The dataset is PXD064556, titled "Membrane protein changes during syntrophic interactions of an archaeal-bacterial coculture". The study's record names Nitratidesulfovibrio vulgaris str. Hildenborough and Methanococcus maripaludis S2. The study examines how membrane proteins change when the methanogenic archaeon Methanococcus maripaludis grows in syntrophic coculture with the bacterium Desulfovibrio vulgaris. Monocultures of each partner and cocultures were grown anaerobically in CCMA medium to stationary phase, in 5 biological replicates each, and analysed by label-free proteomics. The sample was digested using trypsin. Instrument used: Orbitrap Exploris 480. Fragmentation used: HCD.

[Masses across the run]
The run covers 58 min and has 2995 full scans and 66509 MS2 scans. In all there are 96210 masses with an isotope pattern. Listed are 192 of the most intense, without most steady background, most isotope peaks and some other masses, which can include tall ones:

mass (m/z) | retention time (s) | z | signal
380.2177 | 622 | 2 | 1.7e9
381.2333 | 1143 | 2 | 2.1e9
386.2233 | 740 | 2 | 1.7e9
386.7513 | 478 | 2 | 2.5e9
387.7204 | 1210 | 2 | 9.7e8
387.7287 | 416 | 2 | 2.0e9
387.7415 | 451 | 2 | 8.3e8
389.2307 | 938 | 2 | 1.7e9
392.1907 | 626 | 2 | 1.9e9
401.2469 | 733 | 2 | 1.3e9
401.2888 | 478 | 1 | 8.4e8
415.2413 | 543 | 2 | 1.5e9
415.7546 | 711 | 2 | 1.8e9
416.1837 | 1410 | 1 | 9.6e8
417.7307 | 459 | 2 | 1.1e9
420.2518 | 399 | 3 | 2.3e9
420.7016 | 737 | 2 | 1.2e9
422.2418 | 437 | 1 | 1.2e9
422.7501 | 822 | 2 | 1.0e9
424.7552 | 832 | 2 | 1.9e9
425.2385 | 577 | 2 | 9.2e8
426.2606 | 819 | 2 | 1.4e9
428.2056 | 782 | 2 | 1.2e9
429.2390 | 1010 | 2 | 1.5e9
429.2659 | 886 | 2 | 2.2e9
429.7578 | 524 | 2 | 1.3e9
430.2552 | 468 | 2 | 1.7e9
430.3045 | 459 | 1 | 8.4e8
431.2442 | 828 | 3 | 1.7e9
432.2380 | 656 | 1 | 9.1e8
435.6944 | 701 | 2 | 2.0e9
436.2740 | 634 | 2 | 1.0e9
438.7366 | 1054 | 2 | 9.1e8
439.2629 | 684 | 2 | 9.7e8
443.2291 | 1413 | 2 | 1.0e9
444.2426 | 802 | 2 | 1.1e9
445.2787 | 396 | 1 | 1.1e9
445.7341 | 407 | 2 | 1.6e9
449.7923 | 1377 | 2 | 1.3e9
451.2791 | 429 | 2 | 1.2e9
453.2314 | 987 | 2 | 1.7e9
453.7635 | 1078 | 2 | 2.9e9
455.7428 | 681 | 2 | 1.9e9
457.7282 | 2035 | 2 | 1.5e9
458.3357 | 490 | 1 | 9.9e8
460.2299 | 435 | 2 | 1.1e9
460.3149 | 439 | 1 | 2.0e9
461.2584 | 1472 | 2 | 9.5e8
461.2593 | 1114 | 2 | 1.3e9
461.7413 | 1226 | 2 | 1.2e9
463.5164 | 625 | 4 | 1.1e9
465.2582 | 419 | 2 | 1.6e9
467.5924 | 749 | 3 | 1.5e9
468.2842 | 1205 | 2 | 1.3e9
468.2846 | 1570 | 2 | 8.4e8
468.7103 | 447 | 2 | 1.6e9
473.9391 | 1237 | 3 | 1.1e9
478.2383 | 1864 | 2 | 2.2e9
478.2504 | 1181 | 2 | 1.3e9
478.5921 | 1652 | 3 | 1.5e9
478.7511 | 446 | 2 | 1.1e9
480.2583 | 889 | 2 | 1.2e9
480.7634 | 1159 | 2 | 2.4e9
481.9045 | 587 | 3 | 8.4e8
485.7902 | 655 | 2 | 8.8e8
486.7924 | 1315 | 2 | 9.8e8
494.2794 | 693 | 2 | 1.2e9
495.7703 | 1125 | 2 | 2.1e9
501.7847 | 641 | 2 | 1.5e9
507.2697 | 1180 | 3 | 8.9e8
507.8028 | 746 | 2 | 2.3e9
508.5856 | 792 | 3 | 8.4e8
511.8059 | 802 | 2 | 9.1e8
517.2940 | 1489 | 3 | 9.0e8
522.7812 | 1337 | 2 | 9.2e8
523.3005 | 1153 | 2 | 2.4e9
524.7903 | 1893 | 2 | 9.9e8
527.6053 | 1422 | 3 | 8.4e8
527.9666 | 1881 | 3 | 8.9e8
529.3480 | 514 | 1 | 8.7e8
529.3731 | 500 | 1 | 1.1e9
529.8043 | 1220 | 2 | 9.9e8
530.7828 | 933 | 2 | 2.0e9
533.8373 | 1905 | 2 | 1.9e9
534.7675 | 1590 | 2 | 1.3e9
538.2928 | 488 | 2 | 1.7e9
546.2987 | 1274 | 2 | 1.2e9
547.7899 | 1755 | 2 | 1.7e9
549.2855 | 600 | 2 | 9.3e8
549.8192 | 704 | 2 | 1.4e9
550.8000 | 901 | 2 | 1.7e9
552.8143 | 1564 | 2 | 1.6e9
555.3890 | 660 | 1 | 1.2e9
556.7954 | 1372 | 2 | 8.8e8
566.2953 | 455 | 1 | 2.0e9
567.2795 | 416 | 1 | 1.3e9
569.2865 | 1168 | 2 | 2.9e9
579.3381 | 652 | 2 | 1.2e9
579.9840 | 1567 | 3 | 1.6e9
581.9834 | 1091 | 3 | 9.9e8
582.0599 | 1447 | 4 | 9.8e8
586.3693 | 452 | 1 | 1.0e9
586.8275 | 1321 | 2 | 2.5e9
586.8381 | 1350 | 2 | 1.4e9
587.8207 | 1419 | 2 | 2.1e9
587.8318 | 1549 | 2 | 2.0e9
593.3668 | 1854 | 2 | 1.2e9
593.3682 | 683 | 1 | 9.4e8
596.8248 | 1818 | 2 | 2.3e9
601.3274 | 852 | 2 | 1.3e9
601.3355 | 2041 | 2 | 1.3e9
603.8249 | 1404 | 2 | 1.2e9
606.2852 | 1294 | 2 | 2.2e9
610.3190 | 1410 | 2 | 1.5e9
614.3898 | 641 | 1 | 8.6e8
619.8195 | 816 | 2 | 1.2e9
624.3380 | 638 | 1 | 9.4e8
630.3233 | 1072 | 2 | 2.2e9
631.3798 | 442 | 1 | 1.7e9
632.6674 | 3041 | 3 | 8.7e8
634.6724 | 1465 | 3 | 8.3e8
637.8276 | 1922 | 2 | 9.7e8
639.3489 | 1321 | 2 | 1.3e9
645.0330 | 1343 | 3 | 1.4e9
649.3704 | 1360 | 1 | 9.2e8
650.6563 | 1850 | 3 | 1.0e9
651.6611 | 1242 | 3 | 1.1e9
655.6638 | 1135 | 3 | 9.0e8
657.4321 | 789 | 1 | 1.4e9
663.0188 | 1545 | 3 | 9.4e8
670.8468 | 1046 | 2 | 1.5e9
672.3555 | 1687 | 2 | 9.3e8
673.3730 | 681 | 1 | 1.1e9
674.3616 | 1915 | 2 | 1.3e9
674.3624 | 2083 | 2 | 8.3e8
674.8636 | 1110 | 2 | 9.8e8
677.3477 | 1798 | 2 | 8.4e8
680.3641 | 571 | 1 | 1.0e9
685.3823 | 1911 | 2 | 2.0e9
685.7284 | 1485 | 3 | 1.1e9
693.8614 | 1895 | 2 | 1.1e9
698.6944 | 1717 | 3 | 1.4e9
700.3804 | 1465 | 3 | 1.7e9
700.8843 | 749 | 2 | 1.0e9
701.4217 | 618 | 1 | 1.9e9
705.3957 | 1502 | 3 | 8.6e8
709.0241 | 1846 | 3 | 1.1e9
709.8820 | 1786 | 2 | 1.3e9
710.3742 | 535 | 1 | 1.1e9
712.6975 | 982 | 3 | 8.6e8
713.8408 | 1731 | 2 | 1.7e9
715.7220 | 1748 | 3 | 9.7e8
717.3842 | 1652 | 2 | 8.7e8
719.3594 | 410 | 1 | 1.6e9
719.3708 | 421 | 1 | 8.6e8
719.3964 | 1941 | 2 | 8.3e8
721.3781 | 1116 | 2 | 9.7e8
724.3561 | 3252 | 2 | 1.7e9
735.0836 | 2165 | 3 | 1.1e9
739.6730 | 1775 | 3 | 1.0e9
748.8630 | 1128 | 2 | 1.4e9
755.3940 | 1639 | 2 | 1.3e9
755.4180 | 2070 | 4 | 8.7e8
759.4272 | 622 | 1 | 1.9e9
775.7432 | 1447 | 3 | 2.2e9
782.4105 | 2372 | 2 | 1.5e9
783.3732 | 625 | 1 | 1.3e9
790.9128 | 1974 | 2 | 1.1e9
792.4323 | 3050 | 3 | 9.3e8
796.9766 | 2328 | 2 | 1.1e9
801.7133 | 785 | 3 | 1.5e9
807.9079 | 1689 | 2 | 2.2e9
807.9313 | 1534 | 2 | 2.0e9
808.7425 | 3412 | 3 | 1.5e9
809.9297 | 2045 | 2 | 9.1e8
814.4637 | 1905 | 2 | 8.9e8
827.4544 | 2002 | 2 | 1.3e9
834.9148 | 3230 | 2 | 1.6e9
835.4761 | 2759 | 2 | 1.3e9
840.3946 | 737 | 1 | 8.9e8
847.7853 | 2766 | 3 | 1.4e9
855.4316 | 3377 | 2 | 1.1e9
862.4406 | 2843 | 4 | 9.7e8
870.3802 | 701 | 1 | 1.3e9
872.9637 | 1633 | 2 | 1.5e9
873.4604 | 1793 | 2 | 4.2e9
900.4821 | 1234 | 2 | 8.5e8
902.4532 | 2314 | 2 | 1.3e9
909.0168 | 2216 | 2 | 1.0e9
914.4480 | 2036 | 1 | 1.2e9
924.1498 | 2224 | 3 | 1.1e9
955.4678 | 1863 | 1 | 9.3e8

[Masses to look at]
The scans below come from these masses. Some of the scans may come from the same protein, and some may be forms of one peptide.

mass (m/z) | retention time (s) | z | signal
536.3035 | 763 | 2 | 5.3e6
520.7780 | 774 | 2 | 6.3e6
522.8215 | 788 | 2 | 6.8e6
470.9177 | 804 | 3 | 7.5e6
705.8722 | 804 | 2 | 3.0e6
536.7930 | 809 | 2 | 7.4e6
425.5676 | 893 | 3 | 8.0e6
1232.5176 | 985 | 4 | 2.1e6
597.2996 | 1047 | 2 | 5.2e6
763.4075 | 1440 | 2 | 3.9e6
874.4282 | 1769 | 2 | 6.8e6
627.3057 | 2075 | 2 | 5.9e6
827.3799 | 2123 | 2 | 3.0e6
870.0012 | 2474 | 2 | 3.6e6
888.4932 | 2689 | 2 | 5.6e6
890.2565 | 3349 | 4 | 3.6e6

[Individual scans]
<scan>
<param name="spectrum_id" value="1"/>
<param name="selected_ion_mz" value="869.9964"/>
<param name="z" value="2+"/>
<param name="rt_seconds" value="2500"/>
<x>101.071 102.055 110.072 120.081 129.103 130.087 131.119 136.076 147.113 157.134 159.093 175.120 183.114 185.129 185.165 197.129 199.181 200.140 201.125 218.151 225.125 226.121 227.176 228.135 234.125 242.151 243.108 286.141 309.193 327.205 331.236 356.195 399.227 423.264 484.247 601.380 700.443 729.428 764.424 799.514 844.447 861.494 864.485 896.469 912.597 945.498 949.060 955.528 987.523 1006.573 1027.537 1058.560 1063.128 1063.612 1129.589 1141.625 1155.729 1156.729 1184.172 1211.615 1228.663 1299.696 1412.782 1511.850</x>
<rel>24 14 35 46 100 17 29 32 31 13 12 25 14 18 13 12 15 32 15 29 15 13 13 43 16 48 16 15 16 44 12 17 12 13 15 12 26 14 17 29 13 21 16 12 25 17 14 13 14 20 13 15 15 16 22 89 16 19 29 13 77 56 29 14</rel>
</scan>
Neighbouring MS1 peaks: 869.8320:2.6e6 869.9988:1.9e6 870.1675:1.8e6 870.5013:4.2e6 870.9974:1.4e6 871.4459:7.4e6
Possible peptides:
1. QVVIASPVTDALEAVAR, 99%
Source protein: Precorrin-6Y C5,15-methyltransferase (Decarboxylating) (cobL, Q727V5, Nitratidesulfovibrio vulgaris)
Matched peaks: 101.071 a1, 102.055 imm(E), 175.120 y1, 200.140 a2, 228.135 b2, 242.151 internal AVA, 309.193 b3-H2O, 327.205 b3, 423.264 b4-NH3, 729.428 y7, 945.498 y9, 1141.625 y11, 1228.663 y12, 1299.696 y13, 1412.782 y14, 1511.850 y15

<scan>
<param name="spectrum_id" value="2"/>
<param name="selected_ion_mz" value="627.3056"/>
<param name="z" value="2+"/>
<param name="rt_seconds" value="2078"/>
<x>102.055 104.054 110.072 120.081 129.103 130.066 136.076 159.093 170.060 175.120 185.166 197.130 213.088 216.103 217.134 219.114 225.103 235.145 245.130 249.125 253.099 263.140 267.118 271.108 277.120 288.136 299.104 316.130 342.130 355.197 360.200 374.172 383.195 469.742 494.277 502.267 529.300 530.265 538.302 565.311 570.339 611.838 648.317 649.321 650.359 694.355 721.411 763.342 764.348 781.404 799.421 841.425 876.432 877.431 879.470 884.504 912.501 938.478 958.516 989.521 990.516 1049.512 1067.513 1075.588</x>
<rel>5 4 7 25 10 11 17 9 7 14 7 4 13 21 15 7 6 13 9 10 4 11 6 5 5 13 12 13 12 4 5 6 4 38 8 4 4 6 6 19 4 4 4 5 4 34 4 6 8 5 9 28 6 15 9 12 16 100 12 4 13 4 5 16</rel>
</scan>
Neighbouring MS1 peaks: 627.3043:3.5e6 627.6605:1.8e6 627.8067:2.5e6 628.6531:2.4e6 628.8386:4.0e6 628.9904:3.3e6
Possible peptides:
1. WEPFEATAFR, 99%
Source protein: Thio:disulfide interchange protein, putative (DVU_0999, Q72DD0, Nitratidesulfovibrio vulgaris)
Matched peaks: 102.055 imm(E), 120.081 imm(F), 159.093 imm(W), 175.120 y1, 217.134 internal PF-CO, 219.114 internal AF, 245.130 internal PF, 249.125 internal FE-CO, 277.120 internal FE, 288.136 a2, 316.130 b2, 374.172 internal EPF, 469.742 y8++, 494.277 y4, 565.311 y5, 694.355 y6, 841.425 y7, 938.478 y8, 1049.512 y9-H2O, 1067.513 y9

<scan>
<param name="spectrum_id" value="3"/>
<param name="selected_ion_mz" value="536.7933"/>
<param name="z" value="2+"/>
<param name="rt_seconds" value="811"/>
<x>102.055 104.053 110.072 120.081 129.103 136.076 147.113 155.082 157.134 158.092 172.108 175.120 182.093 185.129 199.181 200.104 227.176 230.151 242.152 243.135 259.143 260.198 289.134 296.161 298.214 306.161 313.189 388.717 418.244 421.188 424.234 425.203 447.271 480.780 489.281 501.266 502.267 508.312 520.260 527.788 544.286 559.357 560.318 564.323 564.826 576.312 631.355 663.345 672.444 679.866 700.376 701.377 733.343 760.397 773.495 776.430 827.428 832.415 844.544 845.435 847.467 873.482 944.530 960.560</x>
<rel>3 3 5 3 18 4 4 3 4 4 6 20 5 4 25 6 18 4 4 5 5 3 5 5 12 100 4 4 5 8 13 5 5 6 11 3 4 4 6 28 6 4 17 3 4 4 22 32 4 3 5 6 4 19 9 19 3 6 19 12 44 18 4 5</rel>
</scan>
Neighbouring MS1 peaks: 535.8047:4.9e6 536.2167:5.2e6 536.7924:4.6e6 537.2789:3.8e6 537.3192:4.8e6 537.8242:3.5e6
Possible peptides:
1. QALEAAATAAR, 99%
Source protein: Hydroxypyruvate reductase, putative (DVU_0765, Q72E14, Nitratidesulfovibrio vulgaris)
Matched peaks: 102.055 imm(E), 158.092 y1-NH3, 172.108 a2, 175.120 y1, 182.093 b2-H2O, 200.104 b2, 296.161 b3-NH3, 313.189 b3, 418.244 y4, 425.203 b4-NH3, 489.281 y5, 527.788 p-H2O++, 560.318 y6, 631.355 y7, 760.397 y8, 827.428 b9, 873.482 y9
Probably mixed in: LLAISESGKR, charge 2, m/z 537.32; its peaks: 227.176 b2, 298.214 b3, 447.271 y4, 576.312 y5, 663.345 y6, 776.430 y7, 847.467 y8

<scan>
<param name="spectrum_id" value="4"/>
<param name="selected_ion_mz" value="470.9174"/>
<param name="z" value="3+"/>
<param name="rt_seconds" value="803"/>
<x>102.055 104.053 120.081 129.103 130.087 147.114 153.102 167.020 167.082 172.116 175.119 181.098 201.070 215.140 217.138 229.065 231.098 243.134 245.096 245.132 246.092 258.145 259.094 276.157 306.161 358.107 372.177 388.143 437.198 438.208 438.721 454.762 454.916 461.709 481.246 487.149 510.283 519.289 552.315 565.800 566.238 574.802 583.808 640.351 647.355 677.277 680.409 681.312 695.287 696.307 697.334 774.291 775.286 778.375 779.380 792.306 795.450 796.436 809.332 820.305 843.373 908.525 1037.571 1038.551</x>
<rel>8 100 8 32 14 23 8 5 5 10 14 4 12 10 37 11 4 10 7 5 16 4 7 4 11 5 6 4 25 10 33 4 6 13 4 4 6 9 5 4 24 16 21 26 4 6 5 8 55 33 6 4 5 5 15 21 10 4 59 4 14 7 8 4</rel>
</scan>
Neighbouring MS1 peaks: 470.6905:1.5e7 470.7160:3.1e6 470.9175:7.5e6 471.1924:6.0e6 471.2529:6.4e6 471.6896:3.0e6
Possible peptides:
1. MLEEIDKNYKK, 99%
Source protein: Energy-converting hydrogenase A subunit M (ehaM, Q6LX92, Methanococcus maripaludis)
Matched peaks: 102.055 imm(E), 104.053 imm(M), 129.103 y1-H2O, 130.087 y1-NH3, 147.114 y1, 217.138 a2, 245.132 b2, 372.177 internal LEE, 454.762 y7++, 510.283 y8-H2O++, 519.289 y8++, 552.315 y4, 574.802 y9-H2O++, 583.808 y9++, 640.351 y10++, 680.409 y5, 908.525 y7, 1037.571 y8

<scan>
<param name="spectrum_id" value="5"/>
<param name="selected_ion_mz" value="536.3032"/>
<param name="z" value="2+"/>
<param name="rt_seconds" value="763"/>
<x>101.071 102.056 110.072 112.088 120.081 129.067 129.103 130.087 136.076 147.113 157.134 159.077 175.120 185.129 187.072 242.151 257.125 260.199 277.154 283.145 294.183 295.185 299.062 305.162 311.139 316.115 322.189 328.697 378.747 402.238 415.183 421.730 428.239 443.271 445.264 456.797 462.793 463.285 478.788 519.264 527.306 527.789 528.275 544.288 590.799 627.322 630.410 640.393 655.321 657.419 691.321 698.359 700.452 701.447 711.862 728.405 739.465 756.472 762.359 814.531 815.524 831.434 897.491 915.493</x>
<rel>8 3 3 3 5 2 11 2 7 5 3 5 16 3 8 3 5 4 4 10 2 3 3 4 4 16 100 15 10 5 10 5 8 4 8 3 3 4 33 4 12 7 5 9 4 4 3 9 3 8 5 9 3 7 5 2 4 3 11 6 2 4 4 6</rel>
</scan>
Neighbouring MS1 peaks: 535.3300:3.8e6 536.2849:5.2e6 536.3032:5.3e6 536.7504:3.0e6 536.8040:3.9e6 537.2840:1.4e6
Possible peptides:
1. DAEVLVGGRR, 99%
Source protein: Precorrin-6Y C5,15-methyltransferase (Decarboxylating) (cobL, Q727V5, Nitratidesulfovibrio vulgaris)
Matched peaks: 102.056 imm(E), 112.088 imm(R-NH3), 159.077 a2, 175.120 y1, 187.072 b2, 316.115 b3, 378.747 y7++, 415.183 b4, 428.239 y4-NH3, 443.271 y8++, 445.264 y4, 478.788 y9++, 527.306 y5-NH3, 527.789 p-NH3++, 528.275 b5, 640.393 y6-NH3, 657.419 y6, 739.465 y7-NH3, 897.491 b9

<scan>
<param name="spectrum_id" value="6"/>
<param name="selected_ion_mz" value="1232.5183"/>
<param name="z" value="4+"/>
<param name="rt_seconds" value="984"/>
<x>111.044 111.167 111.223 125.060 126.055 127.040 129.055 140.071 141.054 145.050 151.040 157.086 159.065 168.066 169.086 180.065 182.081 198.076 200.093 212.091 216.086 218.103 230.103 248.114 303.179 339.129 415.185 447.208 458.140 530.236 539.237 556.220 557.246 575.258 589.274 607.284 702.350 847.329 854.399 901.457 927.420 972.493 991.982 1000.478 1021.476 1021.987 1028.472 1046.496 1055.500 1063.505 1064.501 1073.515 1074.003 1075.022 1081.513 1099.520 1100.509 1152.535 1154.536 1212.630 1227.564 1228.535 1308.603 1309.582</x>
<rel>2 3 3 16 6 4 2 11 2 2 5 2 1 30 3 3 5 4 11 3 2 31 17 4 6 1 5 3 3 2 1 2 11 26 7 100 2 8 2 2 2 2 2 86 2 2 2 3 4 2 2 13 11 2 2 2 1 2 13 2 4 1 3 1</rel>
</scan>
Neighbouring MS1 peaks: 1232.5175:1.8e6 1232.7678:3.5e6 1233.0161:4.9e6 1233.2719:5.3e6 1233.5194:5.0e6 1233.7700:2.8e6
Possible peptides: unknown

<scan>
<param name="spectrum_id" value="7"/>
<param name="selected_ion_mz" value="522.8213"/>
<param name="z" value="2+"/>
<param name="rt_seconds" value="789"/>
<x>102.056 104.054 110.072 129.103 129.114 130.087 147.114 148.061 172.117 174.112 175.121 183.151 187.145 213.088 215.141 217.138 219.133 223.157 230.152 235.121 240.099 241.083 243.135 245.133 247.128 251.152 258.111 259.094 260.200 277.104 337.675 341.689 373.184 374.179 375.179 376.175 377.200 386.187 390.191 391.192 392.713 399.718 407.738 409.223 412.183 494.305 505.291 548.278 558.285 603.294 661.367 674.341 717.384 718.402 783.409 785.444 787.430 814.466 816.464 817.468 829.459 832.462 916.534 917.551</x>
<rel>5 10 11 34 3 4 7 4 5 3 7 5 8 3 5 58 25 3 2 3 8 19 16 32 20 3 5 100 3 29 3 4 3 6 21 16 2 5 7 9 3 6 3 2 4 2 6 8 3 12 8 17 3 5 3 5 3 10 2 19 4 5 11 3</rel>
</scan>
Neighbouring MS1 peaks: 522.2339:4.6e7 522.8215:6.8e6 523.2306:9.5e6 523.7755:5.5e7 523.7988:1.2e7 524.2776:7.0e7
Possible peptides:
1. KVVEDTIIK, 90%
Source protein: Energy-converting hydrogenase A subunit M (ehaM, Q6LX92, Methanococcus maripaludis)
Matched peaks: 102.056 imm(E), 129.103 y1-H2O, 130.087 y1-NH3, 147.114 y1, 260.200 y2, 718.402 y6, 785.444 b7, 817.468 y7, 916.534 y8

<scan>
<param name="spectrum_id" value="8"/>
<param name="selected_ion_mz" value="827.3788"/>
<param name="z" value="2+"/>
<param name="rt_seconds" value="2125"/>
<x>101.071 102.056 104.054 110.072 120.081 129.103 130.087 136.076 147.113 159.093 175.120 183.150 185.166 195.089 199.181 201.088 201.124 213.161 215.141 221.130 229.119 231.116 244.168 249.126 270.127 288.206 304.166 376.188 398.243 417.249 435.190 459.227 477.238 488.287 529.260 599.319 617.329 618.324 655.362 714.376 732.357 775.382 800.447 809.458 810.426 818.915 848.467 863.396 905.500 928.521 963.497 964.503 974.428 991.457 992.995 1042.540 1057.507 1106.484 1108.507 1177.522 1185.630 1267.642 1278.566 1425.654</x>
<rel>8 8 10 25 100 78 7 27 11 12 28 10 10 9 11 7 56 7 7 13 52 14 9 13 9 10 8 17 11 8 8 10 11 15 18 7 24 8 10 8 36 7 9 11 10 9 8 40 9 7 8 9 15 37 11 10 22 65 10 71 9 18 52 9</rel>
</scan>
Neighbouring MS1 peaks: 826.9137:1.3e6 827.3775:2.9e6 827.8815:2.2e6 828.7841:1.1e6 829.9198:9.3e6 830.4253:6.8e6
Possible peptides:
1. DLFTADQMDEALER, 99%
Source protein: Thio:disulfide interchange protein, putative (DVU_0999, Q72DD0, Nitratidesulfovibrio vulgaris)
Matched peaks: 101.071 imm(Q), 102.056 imm(E), 104.054 imm(M), 120.081 imm(F), 175.120 y1, 201.088 internal EA, 201.124 a2, 221.130 internal FT-CO, 229.119 b2, 231.116 internal FT-H2O, 249.126 internal FT, 304.166 y2, 376.188 b3, 417.249 y3, 435.190 internal FTAD, 459.227 b4-H2O, 477.238 b4, 488.287 y4, 599.319 y5-H2O, 617.329 y5, 732.357 y6, 863.396 y7, 974.428 y8-NH3, 991.457 y8, 1106.484 y9, 1177.522 y10, 1278.566 y11, 1425.654 y12

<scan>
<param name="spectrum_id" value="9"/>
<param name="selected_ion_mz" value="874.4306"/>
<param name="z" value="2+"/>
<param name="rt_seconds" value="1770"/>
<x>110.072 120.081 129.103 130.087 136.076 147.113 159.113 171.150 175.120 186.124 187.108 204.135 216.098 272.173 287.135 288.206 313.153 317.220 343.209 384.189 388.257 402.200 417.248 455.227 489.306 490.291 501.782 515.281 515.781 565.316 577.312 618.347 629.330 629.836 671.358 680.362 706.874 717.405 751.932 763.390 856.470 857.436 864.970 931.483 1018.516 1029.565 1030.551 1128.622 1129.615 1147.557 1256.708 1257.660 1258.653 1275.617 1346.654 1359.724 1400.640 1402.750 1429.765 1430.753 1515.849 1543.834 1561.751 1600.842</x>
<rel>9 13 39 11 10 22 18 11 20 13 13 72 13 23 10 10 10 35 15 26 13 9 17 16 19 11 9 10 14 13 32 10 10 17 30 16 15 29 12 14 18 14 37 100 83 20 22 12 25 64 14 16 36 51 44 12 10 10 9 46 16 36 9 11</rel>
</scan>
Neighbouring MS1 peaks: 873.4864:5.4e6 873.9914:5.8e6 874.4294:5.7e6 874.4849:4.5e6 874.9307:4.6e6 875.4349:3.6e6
Possible peptides:
1. SVSGAAQESPAWSFAPR, 99%
Source protein: Thio:disulfide interchange protein, putative (DVU_0999, Q72DD0, Nitratidesulfovibrio vulgaris)
Matched peaks: 120.081 imm(F), 159.113 a2, 175.120 y1, 187.108 b2, 216.098 internal SGA, 272.173 y2, 287.135 internal SGAA, 313.153 b4-H2O, 343.209 y3, 384.189 b5-H2O, 402.200 b5, 455.227 b6-H2O, 577.312 y5, 763.390 y6, 931.483 y8, 1018.516 y9, 1147.557 y10, 1275.617 y11, 1346.654 y12, 1561.751 y15
Probably mixed in: VVDALRNNFVETAIGK, charge 2, m/z 873.49; its peaks: 147.113 y1, 204.135 y2, 317.220 y3, 388.257 y4, 489.306 y5, 618.347 y6, 1128.622 b10, 1257.660 b11

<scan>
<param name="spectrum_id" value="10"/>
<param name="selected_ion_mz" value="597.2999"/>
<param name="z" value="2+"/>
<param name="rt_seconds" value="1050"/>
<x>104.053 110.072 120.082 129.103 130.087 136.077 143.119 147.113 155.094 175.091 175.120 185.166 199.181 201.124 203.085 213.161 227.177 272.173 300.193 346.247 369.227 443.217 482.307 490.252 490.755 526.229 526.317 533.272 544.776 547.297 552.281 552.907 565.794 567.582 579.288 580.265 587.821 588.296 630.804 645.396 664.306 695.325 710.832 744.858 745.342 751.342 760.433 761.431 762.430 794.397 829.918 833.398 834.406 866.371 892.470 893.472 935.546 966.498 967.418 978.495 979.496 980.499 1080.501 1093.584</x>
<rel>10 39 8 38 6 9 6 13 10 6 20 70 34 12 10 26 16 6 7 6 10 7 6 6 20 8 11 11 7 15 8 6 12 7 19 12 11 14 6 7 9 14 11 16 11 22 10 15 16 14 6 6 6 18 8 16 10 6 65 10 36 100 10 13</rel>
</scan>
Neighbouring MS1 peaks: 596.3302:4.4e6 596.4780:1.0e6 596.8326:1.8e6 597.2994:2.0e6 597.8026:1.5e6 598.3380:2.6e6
Possible peptides:
1. ILTDSMTGEAR, 99%
Source protein: Hydroxypyruvate reductase, putative (DVU_0765, Q72E14, Nitratidesulfovibrio vulgaris)
Matched peaks: 104.053 imm(M), 175.120 y1, 199.181 a2, 227.177 b2, 533.272 y5, 588.296 p-H2O++, 664.306 y6, 751.342 y7, 866.371 y8, 967.418 y9, 1080.501 y10

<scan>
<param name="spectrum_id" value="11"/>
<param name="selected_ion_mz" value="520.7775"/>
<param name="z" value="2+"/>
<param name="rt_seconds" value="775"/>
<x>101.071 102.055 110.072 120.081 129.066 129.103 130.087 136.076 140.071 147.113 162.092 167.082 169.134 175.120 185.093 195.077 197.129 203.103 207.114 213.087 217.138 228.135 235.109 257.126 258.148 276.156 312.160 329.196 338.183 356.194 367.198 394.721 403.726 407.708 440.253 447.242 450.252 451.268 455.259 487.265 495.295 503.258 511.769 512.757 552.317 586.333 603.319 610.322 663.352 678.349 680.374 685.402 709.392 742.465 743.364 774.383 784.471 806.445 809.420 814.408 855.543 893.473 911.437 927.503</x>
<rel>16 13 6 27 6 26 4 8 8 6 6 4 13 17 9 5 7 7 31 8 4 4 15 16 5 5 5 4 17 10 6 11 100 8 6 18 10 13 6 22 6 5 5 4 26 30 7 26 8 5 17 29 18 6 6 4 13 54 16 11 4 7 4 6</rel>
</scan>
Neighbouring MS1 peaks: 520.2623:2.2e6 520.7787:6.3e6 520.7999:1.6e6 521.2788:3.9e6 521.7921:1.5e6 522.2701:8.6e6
Possible peptides:
1. FSPVDKYGK, 99%
Source protein: Ribosome biogenesis protein Nop10 (nop10, Q6LWK3, Methanococcus maripaludis)
Matched peaks: 120.081 imm(F), 129.103 y1-H2O, 130.087 y1-NH3, 136.076 imm(Y), 147.113 y1, 167.082 internal SP-H2O, 169.134 internal PV-CO, 185.093 internal SP, 197.129 internal PV, 207.114 a2, 235.109 b2, 312.160 internal PVD, 367.198 y3, 394.721 y7-H2O++, 403.726 y7++, 440.253 internal PVDK, 447.242 y8++, 495.295 y4, 511.769 p-H2O++, 603.319 internal PVDKY, 610.322 y5, 709.392 y6, 806.445 y7, 893.473 y8

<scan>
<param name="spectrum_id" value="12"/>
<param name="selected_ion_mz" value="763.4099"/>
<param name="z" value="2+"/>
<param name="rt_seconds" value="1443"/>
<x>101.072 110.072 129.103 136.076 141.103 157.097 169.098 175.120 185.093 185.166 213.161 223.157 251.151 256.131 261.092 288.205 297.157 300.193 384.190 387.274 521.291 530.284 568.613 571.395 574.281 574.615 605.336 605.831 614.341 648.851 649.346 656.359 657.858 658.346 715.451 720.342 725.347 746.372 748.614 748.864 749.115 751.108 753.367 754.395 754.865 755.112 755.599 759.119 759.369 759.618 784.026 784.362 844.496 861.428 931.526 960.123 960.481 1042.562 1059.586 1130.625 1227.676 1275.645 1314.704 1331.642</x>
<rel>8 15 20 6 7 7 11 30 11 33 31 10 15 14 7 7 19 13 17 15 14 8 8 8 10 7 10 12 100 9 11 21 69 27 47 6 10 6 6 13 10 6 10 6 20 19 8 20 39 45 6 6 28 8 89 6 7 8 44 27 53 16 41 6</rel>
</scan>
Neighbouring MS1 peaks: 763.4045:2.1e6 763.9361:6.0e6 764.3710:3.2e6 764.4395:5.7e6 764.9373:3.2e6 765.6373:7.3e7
Possible peptides: no reliable match

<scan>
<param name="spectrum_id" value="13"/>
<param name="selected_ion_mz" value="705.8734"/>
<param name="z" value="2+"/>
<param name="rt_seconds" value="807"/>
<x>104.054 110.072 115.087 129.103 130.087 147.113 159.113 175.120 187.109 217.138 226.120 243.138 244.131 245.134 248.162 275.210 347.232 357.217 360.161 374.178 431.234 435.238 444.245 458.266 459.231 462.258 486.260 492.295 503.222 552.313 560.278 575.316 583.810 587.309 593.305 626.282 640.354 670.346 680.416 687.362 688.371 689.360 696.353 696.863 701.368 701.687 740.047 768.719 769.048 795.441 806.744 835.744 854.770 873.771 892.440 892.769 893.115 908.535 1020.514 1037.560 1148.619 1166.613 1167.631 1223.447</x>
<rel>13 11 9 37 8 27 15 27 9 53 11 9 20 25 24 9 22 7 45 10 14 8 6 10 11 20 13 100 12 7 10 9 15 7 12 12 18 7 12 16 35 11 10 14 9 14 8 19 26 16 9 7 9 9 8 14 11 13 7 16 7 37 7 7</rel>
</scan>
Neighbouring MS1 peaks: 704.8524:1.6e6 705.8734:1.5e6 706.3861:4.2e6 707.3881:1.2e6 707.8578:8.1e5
The same neutral mass as scan 4, at another charge and at about the same time. Recurring here: scan 4's b2, y1, y4, y5, y7, y8, y9++ and y10++.
Possible peptides:
1. MLEEIDKNYKK, 99%
Source protein: Energy-converting hydrogenase A subunit M (ehaM, Q6LX92, Methanococcus maripaludis)
Matched peaks: 104.054 imm(M), 129.103 y1-H2O, 130.087 y1-NH3, 147.113 y1, 217.138 a2, 245.134 b2, 275.210 y2, 357.217 internal IDK, 374.178 b3, 486.260 internal EIDK, 503.222 b4, 552.313 y4, 583.810 y9++, 640.354 y10++, 680.416 y5, 696.863 p-H2O++, 795.441 y6, 908.535 y7, 1037.560 y8, 1148.619 y9-H2O, 1166.613 y9

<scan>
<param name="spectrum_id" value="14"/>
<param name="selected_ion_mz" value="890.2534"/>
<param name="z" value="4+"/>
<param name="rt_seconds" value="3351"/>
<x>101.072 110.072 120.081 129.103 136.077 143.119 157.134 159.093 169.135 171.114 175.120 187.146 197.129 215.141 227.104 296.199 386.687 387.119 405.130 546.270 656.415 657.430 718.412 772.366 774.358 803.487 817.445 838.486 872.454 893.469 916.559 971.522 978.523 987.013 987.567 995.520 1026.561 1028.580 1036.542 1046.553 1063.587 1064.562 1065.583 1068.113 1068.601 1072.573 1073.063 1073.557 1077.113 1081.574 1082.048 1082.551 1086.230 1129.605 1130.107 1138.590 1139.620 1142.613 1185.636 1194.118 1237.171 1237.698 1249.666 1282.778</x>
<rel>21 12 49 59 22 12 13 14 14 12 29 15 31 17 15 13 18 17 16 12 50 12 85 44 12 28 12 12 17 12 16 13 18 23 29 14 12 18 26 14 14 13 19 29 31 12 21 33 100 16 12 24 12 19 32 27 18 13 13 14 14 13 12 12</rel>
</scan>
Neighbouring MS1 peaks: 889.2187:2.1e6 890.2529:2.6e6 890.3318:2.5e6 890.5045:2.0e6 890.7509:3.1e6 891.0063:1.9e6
Possible peptides:
1. VDLTRDDPVAQALLHSLGSSSIPVVALFPTGLLR, 60%
Source protein: Thio:disulfide interchange protein, putative (DVU_0999, Q72DD0, Nitratidesulfovibrio vulgaris), if the peptide is right
Matched peaks: 101.072 imm(Q), 110.072 imm(H), 120.081 imm(F), 175.120 y1, 296.199 internal PVV, 656.415 y6, 803.487 y7, 916.559 y8, 1073.063 b21-H2O++, 1073.557 b21-NH3++, 1082.048 b21++, 1082.551 b10, 1129.605 b22-H2O++, 1130.107 b22-NH3++, 1138.590 b22++, 1282.778 y12

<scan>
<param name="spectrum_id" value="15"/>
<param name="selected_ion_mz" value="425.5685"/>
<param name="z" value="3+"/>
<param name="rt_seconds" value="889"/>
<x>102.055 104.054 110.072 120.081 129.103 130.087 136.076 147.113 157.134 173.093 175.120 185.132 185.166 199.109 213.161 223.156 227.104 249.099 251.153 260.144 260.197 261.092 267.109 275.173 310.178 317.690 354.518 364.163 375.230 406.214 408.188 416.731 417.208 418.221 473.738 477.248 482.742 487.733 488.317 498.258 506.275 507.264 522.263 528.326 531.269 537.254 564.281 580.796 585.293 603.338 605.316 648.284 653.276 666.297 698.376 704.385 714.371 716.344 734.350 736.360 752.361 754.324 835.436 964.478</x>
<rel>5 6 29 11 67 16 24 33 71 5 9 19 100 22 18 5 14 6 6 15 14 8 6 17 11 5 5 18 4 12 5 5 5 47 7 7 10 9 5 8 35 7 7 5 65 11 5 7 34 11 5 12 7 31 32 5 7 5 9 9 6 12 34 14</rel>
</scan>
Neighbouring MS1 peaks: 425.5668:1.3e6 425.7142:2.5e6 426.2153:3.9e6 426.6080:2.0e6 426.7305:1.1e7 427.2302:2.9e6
Possible peptides: none found

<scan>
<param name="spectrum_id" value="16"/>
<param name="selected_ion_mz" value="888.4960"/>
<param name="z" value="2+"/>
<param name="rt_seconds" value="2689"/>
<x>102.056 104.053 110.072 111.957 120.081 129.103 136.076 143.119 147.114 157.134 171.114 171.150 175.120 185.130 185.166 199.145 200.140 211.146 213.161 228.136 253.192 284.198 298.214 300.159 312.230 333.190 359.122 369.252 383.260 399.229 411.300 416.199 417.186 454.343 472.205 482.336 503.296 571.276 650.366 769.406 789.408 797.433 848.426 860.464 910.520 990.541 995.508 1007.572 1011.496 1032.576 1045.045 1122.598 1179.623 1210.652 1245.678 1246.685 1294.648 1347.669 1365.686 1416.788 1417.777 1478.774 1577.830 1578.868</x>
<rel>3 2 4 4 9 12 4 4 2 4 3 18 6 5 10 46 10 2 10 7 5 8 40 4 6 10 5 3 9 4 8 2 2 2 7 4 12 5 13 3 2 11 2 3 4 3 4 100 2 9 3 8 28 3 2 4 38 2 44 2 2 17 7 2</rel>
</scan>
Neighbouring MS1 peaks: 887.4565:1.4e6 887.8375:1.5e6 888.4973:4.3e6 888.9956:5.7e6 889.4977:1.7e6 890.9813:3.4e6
Possible peptides:
1. VVVLADGDPLFFGIGTR, 99%
Source protein: Precorrin-6Y C5,15-methyltransferase (Decarboxylating) (cobL, Q727V5, Nitratidesulfovibrio vulgaris)
Matched peaks: 120.081 imm(F), 143.119 internal GI-CO, 157.134 internal LA-CO, 171.114 internal GI, 171.150 a2, 175.120 y1, 185.130 internal LA, 185.166 internal VL-CO, 199.145 b2, 211.146 internal PL, 213.161 internal VL, 228.136 internal GIG, 284.198 internal VLA, 298.214 b3, 300.159 internal LAD, 312.230 internal VVL, 333.190 y3, 359.122 internal ADGD, 399.229 internal VLAD, 411.300 b4, 454.343 a5, 482.336 b5, 503.296 y5, 650.366 y6, 769.406 b8, 797.433 y7, 910.520 y8, 990.541 y9-NH3, 1007.572 y9, 1122.598 y10, 1179.623 y11, 1294.648 y12, 1347.669 y13-H2O, 1365.686 y13, 1478.774 y14, 1577.830 y15

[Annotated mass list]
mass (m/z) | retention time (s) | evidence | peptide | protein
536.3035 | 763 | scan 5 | DAEVLVGGRR | cobL
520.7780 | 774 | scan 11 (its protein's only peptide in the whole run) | FSPVDKYGK | nop10 (rests on one peptide)
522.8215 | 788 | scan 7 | KVVEDTIIK | ehaM
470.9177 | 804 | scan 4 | MLEEIDKNYKK | ehaM
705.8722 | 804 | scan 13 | MLEEIDKNYKK | ehaM
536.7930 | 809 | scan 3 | QALEAAATAAR | Hydroxypyruvate reductase, putative (Q72E14)
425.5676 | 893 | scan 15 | unlabelled | -
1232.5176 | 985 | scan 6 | unlabelled | -
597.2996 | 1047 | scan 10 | ILTDSMTGEAR | Hydroxypyruvate reductase, putative (Q72E14)
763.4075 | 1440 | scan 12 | unlabelled | -
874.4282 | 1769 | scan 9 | SVSGAAQESPAWSFAPR | Thio:disulfide interchange protein, putative (Q72DD0)
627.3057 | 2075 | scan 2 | WEPFEATAFR | Thio:disulfide interchange protein, putative (Q72DD0)
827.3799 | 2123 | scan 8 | DLFTADQMDEALER | Thio:disulfide interchange protein, putative (Q72DD0)
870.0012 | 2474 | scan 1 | QVVIASPVTDALEAVAR | cobL
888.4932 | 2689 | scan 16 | VVVLADGDPLFFGIGTR | cobL
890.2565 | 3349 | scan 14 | VDLTRDDPVAQALLHSLGSSSIPVVALFPTGLLR (uncertain) | Thio:disulfide interchange protein, putative (Q72DD0), if the peptide is right

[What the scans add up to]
- Scans 1, 5 and 16: 3 peptides of Precorrin-6Y C5,15-methyltransferase (Decarboxylating) (cobL, Q727V5, Nitratidesulfovibrio vulgaris). These scans cover residues 100-109, 121-137 and 145-161 of its 486 residues.
- Scans 2, 8 and 9: 3 peptides of Thio:disulfide interchange protein, putative (DVU_0999, Q72DD0, Nitratidesulfovibrio vulgaris). These scans cover residues 293-309, 598-607 and 695-708 of its 719 residues. Scan 14 may belong here too.
- Scans 3 and 10: 2 peptides of Hydroxypyruvate reductase, putative (DVU_0765, Q72E14, Nitratidesulfovibrio vulgaris). These scans cover residues 277-287 and 295-305 of its 454 residues.
- Scans 4, 7 and 13: 2 peptides of Energy-converting hydrogenase A subunit M (ehaM, Q6LX92, Methanococcus maripaludis). These scans cover residues 1-11 and 105-113 of its 136 residues.